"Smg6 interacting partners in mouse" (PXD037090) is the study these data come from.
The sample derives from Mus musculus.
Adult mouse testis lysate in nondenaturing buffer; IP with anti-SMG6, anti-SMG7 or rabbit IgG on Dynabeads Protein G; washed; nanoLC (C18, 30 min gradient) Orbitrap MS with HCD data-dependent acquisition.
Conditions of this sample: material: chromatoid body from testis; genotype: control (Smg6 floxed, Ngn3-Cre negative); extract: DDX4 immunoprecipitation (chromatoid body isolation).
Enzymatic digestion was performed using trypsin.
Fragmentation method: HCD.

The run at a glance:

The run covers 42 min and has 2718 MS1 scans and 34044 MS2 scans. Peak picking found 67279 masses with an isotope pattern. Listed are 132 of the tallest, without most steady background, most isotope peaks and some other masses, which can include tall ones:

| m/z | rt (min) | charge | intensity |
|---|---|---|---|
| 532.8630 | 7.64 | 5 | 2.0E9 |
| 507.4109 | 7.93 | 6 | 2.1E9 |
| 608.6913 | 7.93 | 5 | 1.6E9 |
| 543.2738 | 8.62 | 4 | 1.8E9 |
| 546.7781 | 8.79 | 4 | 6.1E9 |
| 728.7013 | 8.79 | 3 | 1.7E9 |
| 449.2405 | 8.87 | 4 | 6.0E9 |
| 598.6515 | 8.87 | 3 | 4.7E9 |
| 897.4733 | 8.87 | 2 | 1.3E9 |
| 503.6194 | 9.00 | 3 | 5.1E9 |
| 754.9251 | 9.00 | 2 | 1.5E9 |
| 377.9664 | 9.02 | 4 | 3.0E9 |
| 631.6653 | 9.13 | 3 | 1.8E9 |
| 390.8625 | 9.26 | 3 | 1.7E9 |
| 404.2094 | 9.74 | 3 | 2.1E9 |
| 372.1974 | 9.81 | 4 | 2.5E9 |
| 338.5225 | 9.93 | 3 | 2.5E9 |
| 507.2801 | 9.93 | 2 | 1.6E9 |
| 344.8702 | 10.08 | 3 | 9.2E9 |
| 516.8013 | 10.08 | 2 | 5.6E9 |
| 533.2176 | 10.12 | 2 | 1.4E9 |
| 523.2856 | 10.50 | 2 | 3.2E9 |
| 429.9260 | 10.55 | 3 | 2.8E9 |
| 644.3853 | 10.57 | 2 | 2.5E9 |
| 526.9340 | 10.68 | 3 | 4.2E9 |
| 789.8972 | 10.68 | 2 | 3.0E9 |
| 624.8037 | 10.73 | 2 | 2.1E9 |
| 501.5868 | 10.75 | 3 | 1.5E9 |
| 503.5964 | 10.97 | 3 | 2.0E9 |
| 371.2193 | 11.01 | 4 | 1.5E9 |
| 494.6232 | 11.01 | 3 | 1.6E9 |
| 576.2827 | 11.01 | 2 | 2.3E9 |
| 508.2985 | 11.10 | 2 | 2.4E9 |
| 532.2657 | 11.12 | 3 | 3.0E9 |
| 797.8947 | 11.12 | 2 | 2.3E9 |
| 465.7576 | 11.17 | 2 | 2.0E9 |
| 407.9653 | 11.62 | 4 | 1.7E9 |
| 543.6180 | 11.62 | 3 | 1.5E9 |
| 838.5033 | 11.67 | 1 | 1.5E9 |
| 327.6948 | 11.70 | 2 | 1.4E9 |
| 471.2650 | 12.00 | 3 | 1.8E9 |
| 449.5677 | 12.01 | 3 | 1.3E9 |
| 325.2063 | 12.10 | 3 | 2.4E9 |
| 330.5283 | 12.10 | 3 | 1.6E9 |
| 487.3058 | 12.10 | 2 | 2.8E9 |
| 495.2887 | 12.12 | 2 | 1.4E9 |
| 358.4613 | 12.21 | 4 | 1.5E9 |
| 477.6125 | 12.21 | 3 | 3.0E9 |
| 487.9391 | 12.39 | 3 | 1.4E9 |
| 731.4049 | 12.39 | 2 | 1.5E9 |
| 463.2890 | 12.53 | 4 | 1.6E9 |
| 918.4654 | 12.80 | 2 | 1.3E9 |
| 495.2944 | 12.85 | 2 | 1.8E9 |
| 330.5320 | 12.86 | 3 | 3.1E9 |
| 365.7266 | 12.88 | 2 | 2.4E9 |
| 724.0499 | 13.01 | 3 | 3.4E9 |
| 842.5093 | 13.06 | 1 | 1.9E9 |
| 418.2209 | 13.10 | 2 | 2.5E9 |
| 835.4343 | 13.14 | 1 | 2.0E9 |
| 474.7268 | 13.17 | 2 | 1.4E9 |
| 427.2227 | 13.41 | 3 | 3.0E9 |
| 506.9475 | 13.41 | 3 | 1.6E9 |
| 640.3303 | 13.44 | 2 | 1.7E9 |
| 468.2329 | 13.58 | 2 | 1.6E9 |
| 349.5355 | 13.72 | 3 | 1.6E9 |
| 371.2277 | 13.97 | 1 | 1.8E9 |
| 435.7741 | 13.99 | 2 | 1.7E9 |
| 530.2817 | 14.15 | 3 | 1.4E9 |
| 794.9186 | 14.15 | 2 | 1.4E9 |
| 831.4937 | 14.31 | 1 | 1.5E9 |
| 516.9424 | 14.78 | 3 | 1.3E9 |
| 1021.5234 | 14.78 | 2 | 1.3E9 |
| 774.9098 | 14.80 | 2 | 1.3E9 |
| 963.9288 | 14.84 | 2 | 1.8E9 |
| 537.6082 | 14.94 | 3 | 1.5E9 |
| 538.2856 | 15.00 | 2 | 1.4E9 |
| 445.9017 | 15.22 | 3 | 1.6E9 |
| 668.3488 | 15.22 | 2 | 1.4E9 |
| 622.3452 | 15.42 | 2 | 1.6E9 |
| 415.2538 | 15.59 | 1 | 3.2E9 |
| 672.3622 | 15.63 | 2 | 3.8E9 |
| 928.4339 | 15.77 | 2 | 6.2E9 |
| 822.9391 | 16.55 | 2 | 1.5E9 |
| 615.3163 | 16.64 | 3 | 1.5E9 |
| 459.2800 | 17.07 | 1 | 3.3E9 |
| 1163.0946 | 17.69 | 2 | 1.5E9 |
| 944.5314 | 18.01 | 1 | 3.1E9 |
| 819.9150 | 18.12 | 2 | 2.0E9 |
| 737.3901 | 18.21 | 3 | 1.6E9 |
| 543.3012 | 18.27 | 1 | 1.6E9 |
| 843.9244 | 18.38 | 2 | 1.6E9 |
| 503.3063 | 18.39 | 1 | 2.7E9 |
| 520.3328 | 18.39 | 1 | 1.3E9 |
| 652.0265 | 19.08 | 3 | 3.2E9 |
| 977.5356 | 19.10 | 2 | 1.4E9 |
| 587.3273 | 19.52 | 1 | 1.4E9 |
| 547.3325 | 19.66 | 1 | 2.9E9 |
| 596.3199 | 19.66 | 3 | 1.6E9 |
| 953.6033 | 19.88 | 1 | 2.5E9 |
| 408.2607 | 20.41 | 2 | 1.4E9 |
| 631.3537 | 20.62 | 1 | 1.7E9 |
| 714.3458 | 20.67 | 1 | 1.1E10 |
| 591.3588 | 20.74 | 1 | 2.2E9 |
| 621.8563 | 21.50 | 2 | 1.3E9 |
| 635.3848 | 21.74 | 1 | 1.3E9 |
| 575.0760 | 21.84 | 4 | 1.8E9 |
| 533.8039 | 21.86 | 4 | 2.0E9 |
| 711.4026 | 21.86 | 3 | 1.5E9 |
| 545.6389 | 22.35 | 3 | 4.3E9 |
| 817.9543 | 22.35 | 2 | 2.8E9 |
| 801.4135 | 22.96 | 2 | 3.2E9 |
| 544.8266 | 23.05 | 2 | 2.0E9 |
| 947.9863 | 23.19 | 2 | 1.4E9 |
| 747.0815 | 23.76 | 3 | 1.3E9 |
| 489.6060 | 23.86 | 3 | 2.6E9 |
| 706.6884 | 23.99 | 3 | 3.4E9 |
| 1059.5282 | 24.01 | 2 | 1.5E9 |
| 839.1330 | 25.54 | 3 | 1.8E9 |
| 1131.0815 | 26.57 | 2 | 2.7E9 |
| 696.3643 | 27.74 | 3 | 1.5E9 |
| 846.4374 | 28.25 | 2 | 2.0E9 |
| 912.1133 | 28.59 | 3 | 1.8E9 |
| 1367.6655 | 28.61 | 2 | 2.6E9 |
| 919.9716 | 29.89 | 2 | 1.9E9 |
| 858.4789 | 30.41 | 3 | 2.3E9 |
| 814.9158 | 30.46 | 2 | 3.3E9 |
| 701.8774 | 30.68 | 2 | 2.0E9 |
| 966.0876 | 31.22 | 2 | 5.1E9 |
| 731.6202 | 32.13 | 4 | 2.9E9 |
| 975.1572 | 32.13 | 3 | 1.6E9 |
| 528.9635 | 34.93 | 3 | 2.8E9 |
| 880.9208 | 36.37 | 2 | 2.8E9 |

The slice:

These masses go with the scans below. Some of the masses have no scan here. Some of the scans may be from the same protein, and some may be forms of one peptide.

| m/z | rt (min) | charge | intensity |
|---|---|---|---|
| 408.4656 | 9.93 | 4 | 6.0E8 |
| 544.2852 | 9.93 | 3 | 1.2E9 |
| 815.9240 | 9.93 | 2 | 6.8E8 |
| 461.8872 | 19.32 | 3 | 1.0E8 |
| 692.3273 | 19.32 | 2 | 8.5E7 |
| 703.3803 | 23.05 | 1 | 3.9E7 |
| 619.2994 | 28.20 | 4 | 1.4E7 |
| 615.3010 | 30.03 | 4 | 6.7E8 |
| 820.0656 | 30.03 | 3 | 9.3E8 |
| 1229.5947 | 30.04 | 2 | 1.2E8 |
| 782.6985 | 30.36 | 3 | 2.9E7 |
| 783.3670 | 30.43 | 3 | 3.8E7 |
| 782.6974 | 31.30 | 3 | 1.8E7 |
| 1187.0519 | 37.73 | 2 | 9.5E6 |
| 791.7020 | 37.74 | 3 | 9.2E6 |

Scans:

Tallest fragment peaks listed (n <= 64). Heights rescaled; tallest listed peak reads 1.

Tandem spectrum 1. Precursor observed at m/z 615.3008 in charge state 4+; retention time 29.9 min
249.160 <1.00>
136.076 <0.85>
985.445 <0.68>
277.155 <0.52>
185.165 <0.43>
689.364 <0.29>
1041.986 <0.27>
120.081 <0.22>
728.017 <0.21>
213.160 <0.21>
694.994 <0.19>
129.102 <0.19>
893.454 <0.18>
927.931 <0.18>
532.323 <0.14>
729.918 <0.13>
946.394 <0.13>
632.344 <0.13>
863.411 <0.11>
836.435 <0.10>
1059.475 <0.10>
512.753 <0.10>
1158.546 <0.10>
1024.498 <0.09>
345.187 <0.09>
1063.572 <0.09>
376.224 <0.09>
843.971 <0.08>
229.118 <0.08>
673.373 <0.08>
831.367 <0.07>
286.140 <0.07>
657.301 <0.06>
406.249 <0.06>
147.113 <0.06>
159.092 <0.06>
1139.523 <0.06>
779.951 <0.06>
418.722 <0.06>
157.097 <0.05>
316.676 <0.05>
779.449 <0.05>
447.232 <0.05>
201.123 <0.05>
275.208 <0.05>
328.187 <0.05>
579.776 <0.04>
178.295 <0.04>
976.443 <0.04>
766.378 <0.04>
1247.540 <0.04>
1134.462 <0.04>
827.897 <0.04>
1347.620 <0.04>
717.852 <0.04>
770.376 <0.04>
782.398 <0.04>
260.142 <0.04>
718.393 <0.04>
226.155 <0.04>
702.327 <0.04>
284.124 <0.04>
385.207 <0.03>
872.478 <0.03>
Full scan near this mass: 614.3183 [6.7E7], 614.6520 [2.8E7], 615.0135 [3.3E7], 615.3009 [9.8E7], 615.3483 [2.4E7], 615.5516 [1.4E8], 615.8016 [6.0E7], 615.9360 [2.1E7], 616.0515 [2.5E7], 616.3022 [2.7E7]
Candidate peptides: {"YLVLDEADRMLDMGFGPEMKK": 0.99}
Source protein: ATP-dependent RNA helicase DDX4 (Ddx4, Q61496)
Assigned peaks:
| m/z | ion |
|---|---|
| 147.113 | y_1 |
| 275.208 | y_2 |
| 406.249 | y_3 |
| 632.344 | y_5 |
| 316.676 | y_5++ |
| 689.364 | y_6 |
| 345.187 | y_6++ |
| 836.435 | y_7 |
| 418.722 | y_7++ |
| 893.454 | y_8 |
| 447.232 | y_8++ |
| 1024.498 | y_9 |
| 512.753 | y_9++ |
| 1139.523 | y_10 |
| 770.376 | y_13++ |
| 827.897 | y_14++ |
| 863.411 | y_15++ |
| 927.931 | y_16++ |
| 985.445 | y_17++ |
| 657.301 | y_17+++ |
| 1041.986 | y_18++ |
| 694.994 | y_18+++ |
| 728.017 | y_19+++ |
| 277.155 | b_2 |
| 376.224 | b_3 |
| 717.852 | b_12++ |
| 129.102 | y_1-H2O |
| 976.443 | y_17-H2O++ |
| 249.160 | a_2 |
| 185.165 | int(LV-CO) |
| 201.123 | int(LD-CO) |
| 213.160 | int(LV) |
| 229.118 | int(LD) |
| 260.142 | int(MK) |
| 284.124 | int(GPE) |
| 328.187 | int(VLD) |
| 120.081 | F immonium |
| 136.076 | Y immonium |

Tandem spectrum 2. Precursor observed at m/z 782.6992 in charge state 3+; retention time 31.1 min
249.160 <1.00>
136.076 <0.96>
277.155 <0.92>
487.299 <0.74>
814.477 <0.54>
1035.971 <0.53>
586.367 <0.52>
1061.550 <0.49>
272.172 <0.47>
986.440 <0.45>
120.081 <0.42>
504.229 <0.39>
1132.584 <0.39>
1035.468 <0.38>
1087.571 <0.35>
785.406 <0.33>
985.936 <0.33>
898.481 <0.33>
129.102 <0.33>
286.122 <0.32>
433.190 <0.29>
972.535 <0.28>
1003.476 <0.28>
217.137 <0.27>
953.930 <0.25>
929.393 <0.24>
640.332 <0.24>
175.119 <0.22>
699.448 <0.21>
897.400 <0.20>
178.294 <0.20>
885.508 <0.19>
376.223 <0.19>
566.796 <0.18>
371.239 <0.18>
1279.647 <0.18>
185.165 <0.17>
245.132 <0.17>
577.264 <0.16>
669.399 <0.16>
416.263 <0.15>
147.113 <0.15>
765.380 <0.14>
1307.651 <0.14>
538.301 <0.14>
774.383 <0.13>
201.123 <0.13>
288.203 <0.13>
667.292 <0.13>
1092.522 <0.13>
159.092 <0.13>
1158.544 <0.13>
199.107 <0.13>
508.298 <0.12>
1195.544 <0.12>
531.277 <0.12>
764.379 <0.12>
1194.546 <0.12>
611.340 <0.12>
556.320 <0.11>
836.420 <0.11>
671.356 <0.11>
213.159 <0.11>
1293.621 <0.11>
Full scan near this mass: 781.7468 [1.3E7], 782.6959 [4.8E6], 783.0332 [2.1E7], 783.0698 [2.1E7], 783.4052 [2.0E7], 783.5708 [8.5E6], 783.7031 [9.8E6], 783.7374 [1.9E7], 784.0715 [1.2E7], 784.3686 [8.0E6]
Against scan 1, the neutral mass is about 112.10 Da lighter. Recurring here: that scan's b_2, b_3 and y_1. Shifted by that mass, divided by the ion's charge: that scan's y_6 to 577.264 (y_5 here), y_17++ to 929.393 (y_16++ here), y_18++ to 985.936 (y_17++ here).
Candidate peptides: {"YLVLDEADRMLDMGFGPEM[+15.9949]K": 0.80, "YLVLDEADRMLDM[+15.9949]GFGPEMK": 0.05}
The site of the modification is ambiguous.
Source protein: ATP-dependent RNA helicase DDX4 (Ddx4, Q61496)
Assigned peaks for the leading candidate:
| m/z | ion |
|---|---|
| 147.113 | y_1 |
| 577.264 | y_5 |
| 929.393 | y_16++ |
| 985.936 | y_17++ |
| 1035.468 | y_18++ |
| 277.155 | b_2 |
| 376.223 | b_3 |
| 129.102 | y_1-H2O |
| 897.400 | y_16-CH4SO++ |
| 1003.476 | y_18-CH4SO++ |
| 953.930 | b_17-NH3++ |
| 249.160 | a_2 |
| 120.081 | F immonium |
| 136.076 | Y immonium |
| 986.440 | y_17++ iso1 |
| 1035.971 | y_18++ iso1 |
Apparently also in the isolation window: MLPTIIADNAGYDSADLVAQLR (3+), giving y_1 175.119, b_2 245.132, y_2 288.203, y_3 416.263, y_4 487.299, b_5 556.320, y_5 586.367, b_6 669.399, y_6 699.448, y_7 814.477, y_10 1087.571, y_12 1307.651

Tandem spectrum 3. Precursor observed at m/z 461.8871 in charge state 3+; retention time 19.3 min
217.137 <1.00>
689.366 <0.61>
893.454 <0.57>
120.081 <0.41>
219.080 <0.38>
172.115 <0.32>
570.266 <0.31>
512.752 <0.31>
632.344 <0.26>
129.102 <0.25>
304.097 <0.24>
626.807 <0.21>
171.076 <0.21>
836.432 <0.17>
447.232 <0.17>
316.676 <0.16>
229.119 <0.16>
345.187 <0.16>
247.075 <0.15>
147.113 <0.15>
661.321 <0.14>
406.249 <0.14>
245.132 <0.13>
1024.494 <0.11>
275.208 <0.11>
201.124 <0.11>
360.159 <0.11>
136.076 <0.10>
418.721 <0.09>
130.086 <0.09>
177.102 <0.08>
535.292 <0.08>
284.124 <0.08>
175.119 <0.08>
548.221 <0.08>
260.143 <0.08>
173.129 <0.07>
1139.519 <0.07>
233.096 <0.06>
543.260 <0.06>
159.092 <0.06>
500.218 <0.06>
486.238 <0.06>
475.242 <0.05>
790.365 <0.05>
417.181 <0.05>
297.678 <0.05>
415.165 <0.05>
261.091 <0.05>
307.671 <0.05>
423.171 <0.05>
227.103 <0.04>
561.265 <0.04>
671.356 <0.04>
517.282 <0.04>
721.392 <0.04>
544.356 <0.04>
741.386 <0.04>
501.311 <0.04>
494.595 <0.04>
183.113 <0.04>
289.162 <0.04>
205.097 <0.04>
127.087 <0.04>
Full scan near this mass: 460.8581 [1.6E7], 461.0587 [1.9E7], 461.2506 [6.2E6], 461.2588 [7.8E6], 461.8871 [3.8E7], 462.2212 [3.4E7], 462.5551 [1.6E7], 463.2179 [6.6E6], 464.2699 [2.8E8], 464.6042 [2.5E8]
Relative to scan 1, the neutral mass is about 1074.53 Da lighter. Shared peaks include scan 1's y_6++, y_7, y_7++, y_8, y_8++, y_9, y_9++ and y_10.
Candidate peptides: {"MLDMGFGPEMKK": 0.99}
Source protein: ATP-dependent RNA helicase DDX4 (Ddx4, Q61496)
Assigned peaks:
| m/z | ion |
|---|---|
| 147.113 | y_1 |
| 275.208 | y_2 |
| 406.249 | y_3 |
| 535.292 | y_4 |
| 632.344 | y_5 |
| 316.676 | y_5++ |
| 689.366 | y_6 |
| 345.187 | y_6++ |
| 836.432 | y_7 |
| 418.721 | y_7++ |
| 893.454 | y_8 |
| 447.232 | y_8++ |
| 1024.494 | y_9 |
| 512.752 | y_9++ |
| 1139.519 | y_10 |
| 570.266 | y_10++ |
| 626.807 | y_11++ |
| 245.132 | b_2 |
| 360.159 | b_3 |
| 548.221 | b_5 |
| 129.102 | y_1-H2O |
| 130.086 | y_1-NH3 |
| 517.282 | y_4-H2O |
| 307.671 | y_5-H2O++ |
| 671.356 | y_6-H2O |
| 561.265 | y_10-H2O++ |
| 217.137 | a_2 |
| 177.102 | int(GF-CO) |
| 201.124 | int(LD-CO) |
| 205.097 | int(GF) |
| 219.080 | int(DM-CO) |
| 227.103 | int(PE) |
| 229.119 | int(LD) |
| 233.096 | int(EM-CO) |
| 247.075 | int(DM) |
| 260.143 | int(MK) |
| 261.091 | int(EM) |
| 284.124 | int(GPE) |
| 304.097 | int(DMG) |
| 415.165 | int(GPEM) |
| 417.181 | int(LDMG) |
| 486.238 | int(PEMK) |
| 120.081 | F immonium |

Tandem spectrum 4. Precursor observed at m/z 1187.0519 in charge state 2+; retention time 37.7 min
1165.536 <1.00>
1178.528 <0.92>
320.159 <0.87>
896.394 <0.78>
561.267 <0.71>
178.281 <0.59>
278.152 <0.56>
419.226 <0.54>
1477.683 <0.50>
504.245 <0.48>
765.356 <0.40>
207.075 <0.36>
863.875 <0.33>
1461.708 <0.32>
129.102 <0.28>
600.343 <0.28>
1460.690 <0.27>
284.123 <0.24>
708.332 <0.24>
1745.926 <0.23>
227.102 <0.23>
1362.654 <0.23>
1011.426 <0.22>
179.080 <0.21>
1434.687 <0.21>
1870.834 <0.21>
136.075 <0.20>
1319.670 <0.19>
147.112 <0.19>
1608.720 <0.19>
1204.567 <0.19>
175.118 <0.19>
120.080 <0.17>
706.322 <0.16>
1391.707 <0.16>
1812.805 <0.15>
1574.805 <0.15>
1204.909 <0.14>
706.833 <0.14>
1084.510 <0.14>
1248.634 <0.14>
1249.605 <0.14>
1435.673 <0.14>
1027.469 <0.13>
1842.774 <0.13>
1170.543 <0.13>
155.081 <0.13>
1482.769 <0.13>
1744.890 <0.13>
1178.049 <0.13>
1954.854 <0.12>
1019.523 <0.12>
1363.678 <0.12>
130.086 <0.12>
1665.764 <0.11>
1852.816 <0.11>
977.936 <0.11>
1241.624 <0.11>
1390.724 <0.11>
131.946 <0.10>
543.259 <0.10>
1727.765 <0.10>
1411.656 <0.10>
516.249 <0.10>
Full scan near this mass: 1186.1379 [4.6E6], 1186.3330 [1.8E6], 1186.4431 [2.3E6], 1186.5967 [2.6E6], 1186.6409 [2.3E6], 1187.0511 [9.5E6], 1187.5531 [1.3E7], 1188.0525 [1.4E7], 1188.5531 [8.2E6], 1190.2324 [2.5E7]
Candidate peptides: {"[+43.0058]-YLVLDEADRMLDMGFGPEMK": 0.85}
Source protein: ATP-dependent RNA helicase DDX4 (Ddx4, Q61496)
Assigned peaks:
| m/z | ion |
|---|---|
| 147.112 | y_1 |
| 278.152 | y_2 |
| 504.245 | y_4 |
| 561.267 | y_5 |
| 708.332 | y_6 |
| 765.356 | y_7 |
| 896.394 | y_8 |
| 1011.426 | y_9 |
| 1411.656 | y_12 |
| 706.322 | y_12++ |
| 863.875 | y_15++ |
| 1954.854 | y_17 |
| 977.936 | y_17++ |
| 1027.469 | y_18++ |
| 207.075 | b_1 |
| 320.159 | b_2 |
| 419.226 | b_3 |
| 1362.654 | b_11 |
| 1477.683 | b_12 |
| 1608.720 | b_13 |
| 1665.764 | b_14 |
| 1812.805 | b_15 |
| 129.102 | y_1-H2O |
| 130.086 | y_1-NH3 |
| 543.259 | y_5-H2O |
| 1460.690 | b_12-NH3 |
| 1852.816 | b_16-NH3 |
| 179.080 | a_1 |
| 1178.049 | p-H2O++ |
| 1178.528 | p-NH3++ |
| 155.081 | int(GP) |
| 227.102 | int(PE) |
| 284.123 | int(GPE) |
| 120.080 | F immonium |
| 136.075 | Y immonium |

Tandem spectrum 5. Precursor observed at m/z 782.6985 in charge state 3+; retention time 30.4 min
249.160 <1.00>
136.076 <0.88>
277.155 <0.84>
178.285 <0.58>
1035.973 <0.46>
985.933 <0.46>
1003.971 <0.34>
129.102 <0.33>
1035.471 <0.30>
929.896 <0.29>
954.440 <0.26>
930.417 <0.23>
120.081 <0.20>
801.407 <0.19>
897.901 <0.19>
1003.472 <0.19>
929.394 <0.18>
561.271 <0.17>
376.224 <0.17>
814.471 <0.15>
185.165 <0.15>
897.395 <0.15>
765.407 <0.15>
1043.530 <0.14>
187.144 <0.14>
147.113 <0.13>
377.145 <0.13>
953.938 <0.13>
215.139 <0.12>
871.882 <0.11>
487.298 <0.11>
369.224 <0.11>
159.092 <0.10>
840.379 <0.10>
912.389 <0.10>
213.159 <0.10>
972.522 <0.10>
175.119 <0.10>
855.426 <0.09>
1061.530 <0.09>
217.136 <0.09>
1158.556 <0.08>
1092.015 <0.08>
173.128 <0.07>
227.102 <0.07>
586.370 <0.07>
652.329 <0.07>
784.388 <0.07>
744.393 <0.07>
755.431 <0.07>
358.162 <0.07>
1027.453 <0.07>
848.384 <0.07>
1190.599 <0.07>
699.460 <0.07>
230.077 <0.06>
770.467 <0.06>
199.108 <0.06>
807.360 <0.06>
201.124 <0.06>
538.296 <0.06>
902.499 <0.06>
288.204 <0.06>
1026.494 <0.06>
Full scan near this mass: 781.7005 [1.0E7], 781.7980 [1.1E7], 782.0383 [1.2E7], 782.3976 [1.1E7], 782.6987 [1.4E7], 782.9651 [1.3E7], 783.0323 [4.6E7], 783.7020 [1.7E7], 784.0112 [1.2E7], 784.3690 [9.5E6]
Relative to scan 1, the neutral mass is about 112.10 Da lighter. Shared peaks include that scan's b_2, b_3 and y_1. Shifted by that mass, divided by the ion's charge: scan 1's y_9 to 912.389 (y_8 here), y_15++ to 807.360 (y_14++ here), y_16++ to 871.882 (y_15++ here), y_17++ to 929.394 (y_16++ here), y_18++ to 985.933 (y_17++ here).
Candidate peptides: {"YLVLDEADRMLDM[+15.9949]GFGPEMK": 0.85}
Source protein: ATP-dependent RNA helicase DDX4 (Ddx4, Q61496)
Assigned peaks:
| m/z | ion |
|---|---|
| 147.113 | y_1 |
| 561.271 | y_5 |
| 912.389 | y_8 |
| 807.360 | y_14++ |
| 871.882 | y_15++ |
| 929.394 | y_16++ |
| 985.933 | y_17++ |
| 1035.471 | y_18++ |
| 1092.015 | y_19++ |
| 277.155 | b_2 |
| 376.224 | b_3 |
| 129.102 | y_1-H2O |
| 897.395 | y_16-CH4SO++ |
| 953.938 | y_17-CH4SO++ |
| 1003.472 | y_18-CH4SO++ |
| 249.160 | a_2 |
| 185.165 | int(LV-CO) |
| 199.108 | int(PE-CO) |
| 213.159 | int(LV) |
| 227.102 | int(PE) |
| 358.162 | int(LDE) |
| 120.081 | F immonium |
| 136.076 | Y immonium |
| 897.901 | y_16-CH4SO++ iso1 |
| 929.896 | y_16++ iso1 |
| 954.440 | y_17-CH4SO++ iso1 |
| 1003.971 | y_18-CH4SO++ iso1 |
| 1035.973 | y_18++ iso1 |

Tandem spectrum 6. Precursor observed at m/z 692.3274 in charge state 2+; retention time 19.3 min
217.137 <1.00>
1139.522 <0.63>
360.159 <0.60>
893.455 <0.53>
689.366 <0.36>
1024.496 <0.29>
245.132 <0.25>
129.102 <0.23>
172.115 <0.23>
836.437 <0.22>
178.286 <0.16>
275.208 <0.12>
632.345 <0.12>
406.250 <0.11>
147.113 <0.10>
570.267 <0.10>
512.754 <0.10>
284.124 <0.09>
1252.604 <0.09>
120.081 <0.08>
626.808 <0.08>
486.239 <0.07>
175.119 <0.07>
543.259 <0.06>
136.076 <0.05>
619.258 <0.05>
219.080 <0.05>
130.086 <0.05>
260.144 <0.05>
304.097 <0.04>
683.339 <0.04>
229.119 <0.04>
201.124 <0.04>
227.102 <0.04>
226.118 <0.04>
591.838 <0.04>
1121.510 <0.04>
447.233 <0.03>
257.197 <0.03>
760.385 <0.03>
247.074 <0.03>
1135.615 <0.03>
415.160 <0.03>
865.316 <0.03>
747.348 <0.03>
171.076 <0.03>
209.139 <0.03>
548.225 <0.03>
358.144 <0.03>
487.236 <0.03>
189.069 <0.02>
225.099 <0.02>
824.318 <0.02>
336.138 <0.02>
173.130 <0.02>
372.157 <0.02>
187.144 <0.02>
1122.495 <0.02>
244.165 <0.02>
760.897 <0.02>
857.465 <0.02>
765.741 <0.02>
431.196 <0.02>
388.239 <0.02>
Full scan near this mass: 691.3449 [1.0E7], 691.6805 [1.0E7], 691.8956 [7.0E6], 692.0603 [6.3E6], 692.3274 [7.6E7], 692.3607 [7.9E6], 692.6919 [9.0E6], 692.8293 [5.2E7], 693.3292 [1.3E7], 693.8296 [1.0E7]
The same neutral mass as scan 3, at another charge and at about the same time. Shared peaks include that scan's y_7, y_8, y_8++, y_9, y_9++, y_10, y_10++ and y_11++.
Candidate peptides: {"MLDMGFGPEMKK": 0.99}
Source protein: ATP-dependent RNA helicase DDX4 (Ddx4, Q61496)
Assigned peaks:
| m/z | ion |
|---|---|
| 147.113 | y_1 |
| 275.208 | y_2 |
| 406.250 | y_3 |
| 632.345 | y_5 |
| 689.366 | y_6 |
| 836.437 | y_7 |
| 893.455 | y_8 |
| 447.233 | y_8++ |
| 1024.496 | y_9 |
| 512.754 | y_9++ |
| 1139.522 | y_10 |
| 570.267 | y_10++ |
| 1252.604 | y_11 |
| 626.808 | y_11++ |
| 245.132 | b_2 |
| 360.159 | b_3 |
| 548.225 | b_5 |
| 129.102 | y_1-H2O |
| 130.086 | y_1-NH3 |
| 257.197 | y_2-H2O |
| 388.239 | y_3-H2O |
| 1121.510 | y_10-H2O |
| 1122.495 | y_10-NH3 |
| 217.137 | a_2 |
| 189.069 | int(MG) |
| 201.124 | int(LD-CO) |
| 219.080 | int(DM-CO) |
| 227.102 | int(PE) |
| 229.119 | int(LD) |
| 247.074 | int(DM) |
| 260.144 | int(MK) |
| 284.124 | int(GPE) |
| 304.097 | int(DMG) |
| 336.138 | int(MGF) |
| 358.144 | int(PEM) |
| 431.196 | int(FGPE) |
| 486.239 | int(PEMK) |
| 120.081 | F immonium |

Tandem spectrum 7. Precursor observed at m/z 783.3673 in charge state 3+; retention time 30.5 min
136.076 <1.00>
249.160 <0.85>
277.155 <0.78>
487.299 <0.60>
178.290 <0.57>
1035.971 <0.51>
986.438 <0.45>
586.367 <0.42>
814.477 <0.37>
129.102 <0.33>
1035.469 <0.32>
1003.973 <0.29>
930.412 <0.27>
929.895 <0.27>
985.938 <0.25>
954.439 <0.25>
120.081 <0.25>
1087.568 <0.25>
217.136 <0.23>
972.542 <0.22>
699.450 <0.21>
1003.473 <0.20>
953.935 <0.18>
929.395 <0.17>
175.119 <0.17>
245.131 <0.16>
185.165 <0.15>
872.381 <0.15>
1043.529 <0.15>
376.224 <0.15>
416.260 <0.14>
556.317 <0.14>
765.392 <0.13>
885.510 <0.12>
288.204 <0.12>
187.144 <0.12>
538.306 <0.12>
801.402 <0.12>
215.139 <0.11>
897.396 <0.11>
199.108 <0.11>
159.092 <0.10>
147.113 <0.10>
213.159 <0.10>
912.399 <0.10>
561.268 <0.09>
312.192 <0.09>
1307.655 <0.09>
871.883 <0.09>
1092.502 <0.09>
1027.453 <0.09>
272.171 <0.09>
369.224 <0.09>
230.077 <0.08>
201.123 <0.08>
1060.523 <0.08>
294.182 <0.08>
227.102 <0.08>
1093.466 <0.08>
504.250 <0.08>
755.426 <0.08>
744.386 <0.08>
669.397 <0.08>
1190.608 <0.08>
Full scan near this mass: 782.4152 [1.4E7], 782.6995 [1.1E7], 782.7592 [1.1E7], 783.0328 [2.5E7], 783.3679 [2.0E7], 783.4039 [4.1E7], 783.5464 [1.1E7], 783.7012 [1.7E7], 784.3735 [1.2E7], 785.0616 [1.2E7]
Candidate peptides: {"YLVLDEADRMLDM[+15.9949]GFGPEMK at M+2": 0.85}
Source protein: ATP-dependent RNA helicase DDX4 (Ddx4, Q61496)
Assigned peaks:
| m/z | ion |
|---|---|
| 147.113 | y_1 |
| 504.250 | y_4 |
| 561.268 | y_5 |
| 912.399 | y_8 |
| 871.883 | y_15++ |
| 929.395 | y_16++ |
| 985.938 | y_17++ |
| 1035.469 | y_18++ |
| 277.155 | b_2 |
| 376.224 | b_3 |
| 129.102 | y_1-H2O |
| 897.396 | y_16-CH4SO++ |
| 953.935 | y_17-CH4SO++ |
| 1003.473 | y_18-CH4SO++ |
| 249.160 | a_2 |
| 120.081 | F immonium |
| 136.076 | Y immonium |
| 872.381 | y_15++ iso1 |
| 929.895 | y_16++ iso1 |
| 954.439 | y_17-CH4SO++ iso1 |
| 986.438 | y_17++ iso1 |
| 1003.973 | y_18-CH4SO++ iso1 |
| 1035.971 | y_18++ iso1 |

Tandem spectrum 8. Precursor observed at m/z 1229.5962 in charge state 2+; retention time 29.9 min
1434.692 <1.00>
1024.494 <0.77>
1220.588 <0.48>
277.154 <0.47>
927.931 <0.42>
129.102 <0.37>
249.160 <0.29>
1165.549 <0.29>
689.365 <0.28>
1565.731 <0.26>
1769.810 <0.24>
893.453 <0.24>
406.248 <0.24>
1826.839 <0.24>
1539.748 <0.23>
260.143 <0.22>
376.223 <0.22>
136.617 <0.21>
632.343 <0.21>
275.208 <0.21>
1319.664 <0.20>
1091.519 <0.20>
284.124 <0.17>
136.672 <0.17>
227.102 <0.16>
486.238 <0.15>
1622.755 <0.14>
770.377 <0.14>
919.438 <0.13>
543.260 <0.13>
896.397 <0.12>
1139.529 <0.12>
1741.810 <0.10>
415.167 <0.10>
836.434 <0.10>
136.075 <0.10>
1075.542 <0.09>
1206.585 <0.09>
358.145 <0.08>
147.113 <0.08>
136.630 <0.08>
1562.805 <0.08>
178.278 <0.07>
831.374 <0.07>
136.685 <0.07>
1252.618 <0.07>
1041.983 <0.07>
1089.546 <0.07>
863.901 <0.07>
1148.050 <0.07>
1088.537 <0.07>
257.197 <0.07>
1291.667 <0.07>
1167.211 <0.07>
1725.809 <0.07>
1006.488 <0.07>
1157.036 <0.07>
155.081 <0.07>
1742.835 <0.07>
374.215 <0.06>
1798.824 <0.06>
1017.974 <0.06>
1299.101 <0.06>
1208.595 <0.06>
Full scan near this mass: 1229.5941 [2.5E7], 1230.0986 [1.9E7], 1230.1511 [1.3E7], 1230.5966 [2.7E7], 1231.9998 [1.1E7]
The same neutral mass as scan 1, at another charge and at about the same time. Shared peaks include that scan's y_6, y_7, y_8, y_9, y_10, y_13++, y_16++ and y_18++.
Candidate peptides: {"YLVLDEADRMLDMGFGPEMKK": 0.99}
Source protein: ATP-dependent RNA helicase DDX4 (Ddx4, Q61496)
Assigned peaks:
| m/z | ion |
|---|---|
| 147.113 | y_1 |
| 275.208 | y_2 |
| 406.248 | y_3 |
| 632.343 | y_5 |
| 689.365 | y_6 |
| 836.434 | y_7 |
| 893.453 | y_8 |
| 1024.494 | y_9 |
| 1139.529 | y_10 |
| 1539.748 | y_13 |
| 770.377 | y_13++ |
| 1725.809 | y_15 |
| 927.931 | y_16++ |
| 1041.983 | y_18++ |
| 1091.519 | y_19++ |
| 277.154 | b_2 |
| 376.223 | b_3 |
| 919.438 | b_8 |
| 1075.542 | b_9 |
| 1206.585 | b_10 |
| 1319.664 | b_11 |
| 1434.692 | b_12 |
| 1565.731 | b_13 |
| 1622.755 | b_14 |
| 1769.810 | b_15 |
| 1826.839 | b_16 |
| 129.102 | y_1-H2O |
| 257.197 | y_2-H2O |
| 1006.488 | y_9-H2O |
| 1017.974 | b_18-H2O++ |
| 249.160 | a_2 |
| 1291.667 | a_11 |
| 1220.588 | p-H2O++ |
| 155.081 | int(GP) |
| 227.102 | int(PE) |
| 260.143 | int(MK) |
| 284.124 | int(GPE) |
| 358.145 | int(PEM) |
| 415.167 | int(GPEM) |
| 486.238 | int(PEMK) |
| 136.075 | Y immonium |

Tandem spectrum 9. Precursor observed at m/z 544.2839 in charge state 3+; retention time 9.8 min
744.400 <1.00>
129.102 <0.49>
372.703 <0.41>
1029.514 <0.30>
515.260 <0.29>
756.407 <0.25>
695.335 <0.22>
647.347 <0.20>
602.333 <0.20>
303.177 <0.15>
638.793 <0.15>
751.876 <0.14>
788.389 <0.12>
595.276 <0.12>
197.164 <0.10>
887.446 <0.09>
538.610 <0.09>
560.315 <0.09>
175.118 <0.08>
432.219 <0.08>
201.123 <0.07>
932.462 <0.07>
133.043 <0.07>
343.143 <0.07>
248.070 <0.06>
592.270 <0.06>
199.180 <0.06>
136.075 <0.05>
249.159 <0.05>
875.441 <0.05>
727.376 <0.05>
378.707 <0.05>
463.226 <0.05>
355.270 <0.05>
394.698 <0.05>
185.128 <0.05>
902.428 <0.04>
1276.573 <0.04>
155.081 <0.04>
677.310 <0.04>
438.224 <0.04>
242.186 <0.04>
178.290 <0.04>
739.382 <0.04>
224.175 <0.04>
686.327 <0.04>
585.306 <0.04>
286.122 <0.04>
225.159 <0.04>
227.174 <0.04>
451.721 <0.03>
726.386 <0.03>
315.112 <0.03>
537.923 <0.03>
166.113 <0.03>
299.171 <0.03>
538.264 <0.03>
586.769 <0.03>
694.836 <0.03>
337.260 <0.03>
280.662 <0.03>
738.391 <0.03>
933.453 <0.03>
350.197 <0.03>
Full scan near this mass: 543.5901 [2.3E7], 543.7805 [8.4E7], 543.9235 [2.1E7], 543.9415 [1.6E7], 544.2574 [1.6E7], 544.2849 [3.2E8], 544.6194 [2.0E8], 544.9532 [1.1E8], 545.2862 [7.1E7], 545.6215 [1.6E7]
Candidate peptides: {"KLISC[+57.0215]PGMPSKEQR": 0.99}
Source protein: ATP-dependent RNA helicase DDX4 (Ddx4, Q61496)
Assigned peaks:
| m/z | ion |
|---|---|
| 175.118 | y_1 |
| 303.177 | y_2 |
| 432.219 | y_3 |
| 560.315 | y_4 |
| 280.662 | y_4++ |
| 647.347 | y_5 |
| 744.400 | y_6 |
| 372.703 | y_6++ |
| 875.441 | y_7 |
| 438.224 | y_7++ |
| 932.462 | y_8 |
| 1029.514 | y_9 |
| 515.260 | y_9++ |
| 595.276 | y_10++ |
| 1276.573 | y_11 |
| 638.793 | y_11++ |
| 695.335 | y_12++ |
| 751.876 | y_13++ |
| 242.186 | b_2 |
| 355.270 | b_3 |
| 602.333 | b_5 |
| 350.197 | b_6++ |
| 756.407 | b_7 |
| 378.707 | b_7++ |
| 887.446 | b_8 |
| 726.386 | y_6-H2O |
| 727.376 | y_6-NH3 |
| 686.327 | y_12-H2O++ |
| 224.175 | b_2-H2O |
| 225.159 | b_2-NH3 |
| 337.260 | b_3-H2O |
| 585.306 | b_5-NH3 |
| 738.391 | b_7-H2O |
| 739.382 | b_7-NH3 |
| 538.610 | p-NH3+++ |
| 155.081 | int(PG) |
| 199.180 | int(LI-CO) |
| 201.123 | int(IS) |
| 227.174 | int(LI) |
| 248.070 | int(SC[+57.0215]) |
| 286.122 | int(PGM) |
| 315.112 | int(C[+57.0215]PG) |
| 133.043 | C(cam) immonium |
Apparently also in the isolation window: IANPVEGSSGR (2+), giving b_2 185.128, b_3 299.171, y_5 463.226, y_6 592.270, y_8 788.389, y_9 902.428

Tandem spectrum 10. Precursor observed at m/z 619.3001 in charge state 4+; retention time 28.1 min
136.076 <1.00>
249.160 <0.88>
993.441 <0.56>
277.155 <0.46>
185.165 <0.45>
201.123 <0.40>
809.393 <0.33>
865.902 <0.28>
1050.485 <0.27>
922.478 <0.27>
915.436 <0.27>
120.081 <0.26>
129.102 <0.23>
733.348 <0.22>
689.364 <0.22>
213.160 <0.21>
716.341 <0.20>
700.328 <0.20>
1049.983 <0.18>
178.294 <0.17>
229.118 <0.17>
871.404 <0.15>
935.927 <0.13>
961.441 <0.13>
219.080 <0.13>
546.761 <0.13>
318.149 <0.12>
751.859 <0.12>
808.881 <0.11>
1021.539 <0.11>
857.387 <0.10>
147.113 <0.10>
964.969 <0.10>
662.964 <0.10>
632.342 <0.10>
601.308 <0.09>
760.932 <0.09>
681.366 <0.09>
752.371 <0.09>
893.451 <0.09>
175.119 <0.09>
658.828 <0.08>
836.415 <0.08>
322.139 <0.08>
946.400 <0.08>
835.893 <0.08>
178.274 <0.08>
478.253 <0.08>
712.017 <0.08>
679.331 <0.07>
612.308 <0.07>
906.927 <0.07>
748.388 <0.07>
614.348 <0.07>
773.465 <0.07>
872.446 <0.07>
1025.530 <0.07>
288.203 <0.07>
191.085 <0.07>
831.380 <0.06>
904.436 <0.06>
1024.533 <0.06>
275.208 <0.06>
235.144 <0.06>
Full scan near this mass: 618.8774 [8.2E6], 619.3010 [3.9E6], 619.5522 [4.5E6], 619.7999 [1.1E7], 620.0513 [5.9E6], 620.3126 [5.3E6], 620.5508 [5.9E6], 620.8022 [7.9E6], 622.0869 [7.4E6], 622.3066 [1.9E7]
Compared with scan 8, the neutral mass is about 15.99 Da heavier. Shared peaks include scan 8's b_2, y_1, y_2, y_5, y_6 and y_8. Moved by the same mass, divided by the ion's charge: that scan's y_16++ to 935.927, y_18++ to 1049.983.
Candidate peptides: {"YLVLDEADRMLDM[+15.9949]GFGPEMKK": 0.65, "YLVLDEADRM[+15.9949]LDMGFGPEMKK": 0.30}
The site of the modification is ambiguous.
Source protein: ATP-dependent RNA helicase DDX4 (Ddx4, Q61496)
Assigned peaks for the leading candidate:
| m/z | ion |
|---|---|
| 147.113 | y_1 |
| 275.208 | y_2 |
| 632.342 | y_5 |
| 689.364 | y_6 |
| 893.451 | y_8 |
| 700.328 | y_12++ |
| 835.893 | y_14++ |
| 871.404 | y_15++ |
| 935.927 | y_16++ |
| 993.441 | y_17++ |
| 1049.983 | y_18++ |
| 733.348 | y_19+++ |
| 277.155 | b_2 |
| 129.102 | y_1-H2O |
| 961.441 | b_17-H2O++ |
| 249.160 | a_2 |
| 185.165 | int(LV-CO) |
| 201.123 | int(LD-CO) |
| 213.160 | int(LV) |
| 229.118 | int(LD) |
| 120.081 | F immonium |
| 136.076 | Y immonium |
| 1050.485 | y_18++ iso1 |

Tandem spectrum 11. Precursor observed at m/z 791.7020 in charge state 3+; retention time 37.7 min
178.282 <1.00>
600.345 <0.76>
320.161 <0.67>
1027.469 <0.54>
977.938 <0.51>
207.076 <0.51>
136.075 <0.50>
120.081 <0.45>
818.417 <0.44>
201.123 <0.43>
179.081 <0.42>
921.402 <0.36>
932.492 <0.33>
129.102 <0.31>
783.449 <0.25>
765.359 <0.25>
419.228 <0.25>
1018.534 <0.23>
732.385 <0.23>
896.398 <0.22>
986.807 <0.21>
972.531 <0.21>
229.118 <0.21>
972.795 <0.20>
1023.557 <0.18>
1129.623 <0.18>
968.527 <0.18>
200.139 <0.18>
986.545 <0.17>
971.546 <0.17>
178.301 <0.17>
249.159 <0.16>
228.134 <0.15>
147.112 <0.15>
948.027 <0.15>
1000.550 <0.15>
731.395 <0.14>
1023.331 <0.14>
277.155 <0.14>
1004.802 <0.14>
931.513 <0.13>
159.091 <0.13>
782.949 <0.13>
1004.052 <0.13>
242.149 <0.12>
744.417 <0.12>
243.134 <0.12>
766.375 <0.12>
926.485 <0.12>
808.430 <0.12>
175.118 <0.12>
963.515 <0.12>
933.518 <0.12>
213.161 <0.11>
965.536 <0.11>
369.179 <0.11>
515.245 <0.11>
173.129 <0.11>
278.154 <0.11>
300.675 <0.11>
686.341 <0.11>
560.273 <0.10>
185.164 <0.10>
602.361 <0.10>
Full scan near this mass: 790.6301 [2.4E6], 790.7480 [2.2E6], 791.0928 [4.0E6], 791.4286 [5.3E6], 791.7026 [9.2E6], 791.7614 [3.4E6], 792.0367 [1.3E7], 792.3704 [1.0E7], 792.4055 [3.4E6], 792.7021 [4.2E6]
Candidate peptides: {"[+43.0058]-YLVLDEADRMLDMGFGPEMK": 0.40}
Source protein: ATP-dependent RNA helicase DDX4 (Ddx4, Q61496), if the peptide is right
Assigned peaks:
| m/z | ion |
|---|---|
| 147.112 | y_1 |
| 278.154 | y_2 |
| 765.359 | y_7 |
| 896.398 | y_8 |
| 921.402 | y_16++ |
| 977.938 | y_17++ |
| 1027.469 | y_18++ |
| 207.076 | b_1 |
| 320.161 | b_2 |
| 419.228 | b_3 |
| 129.102 | y_1-H2O |
| 179.081 | a_1 |
| 120.081 | F immonium |
| 136.075 | Y immonium |

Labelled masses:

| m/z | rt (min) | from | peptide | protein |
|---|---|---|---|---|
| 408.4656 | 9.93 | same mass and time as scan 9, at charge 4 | KLISC[+57.0215]PGMPSKEQR | Ddx4 |
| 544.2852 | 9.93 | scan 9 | KLISC[+57.0215]PGMPSKEQR | Ddx4 |
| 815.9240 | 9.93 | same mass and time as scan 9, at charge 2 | KLISC[+57.0215]PGMPSKEQR | Ddx4 |
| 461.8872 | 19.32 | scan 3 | MLDMGFGPEMKK | Ddx4 |
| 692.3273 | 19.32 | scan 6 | MLDMGFGPEMKK | Ddx4 |
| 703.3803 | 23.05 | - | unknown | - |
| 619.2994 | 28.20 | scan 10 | YLVLDEADRMLDM[+15.9949]GFGPEMKK (site uncertain) | Ddx4 |
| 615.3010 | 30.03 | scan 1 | YLVLDEADRMLDMGFGPEMKK | Ddx4 |
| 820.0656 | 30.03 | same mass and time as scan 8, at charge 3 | YLVLDEADRMLDMGFGPEMKK | Ddx4 |
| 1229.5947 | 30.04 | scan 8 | YLVLDEADRMLDMGFGPEMKK | Ddx4 |
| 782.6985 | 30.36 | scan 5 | YLVLDEADRMLDM[+15.9949]GFGPEMK | Ddx4 |
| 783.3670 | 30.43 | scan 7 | YLVLDEADRMLDM[+15.9949]GFGPEMK at M+2 | Ddx4 |
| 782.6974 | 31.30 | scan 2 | YLVLDEADRMLDMGFGPEM[+15.9949]K (site uncertain) | Ddx4 |
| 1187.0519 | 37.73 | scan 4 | [+43.0058]-YLVLDEADRMLDMGFGPEMK | Ddx4 |
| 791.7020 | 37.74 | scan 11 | [+43.0058]-YLVLDEADRMLDMGFGPEMK (only a guess) | Ddx4, if the peptide is right |

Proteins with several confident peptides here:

- Scans 1, 2, 3, 4, 5, 6, 7, 8, 9 and 10: 4 peptides of ATP-dependent RNA helicase DDX4 (Ddx4, Q61496). These scans cover residues 415-448 of its 702 residues. Scan 11 may belong here too.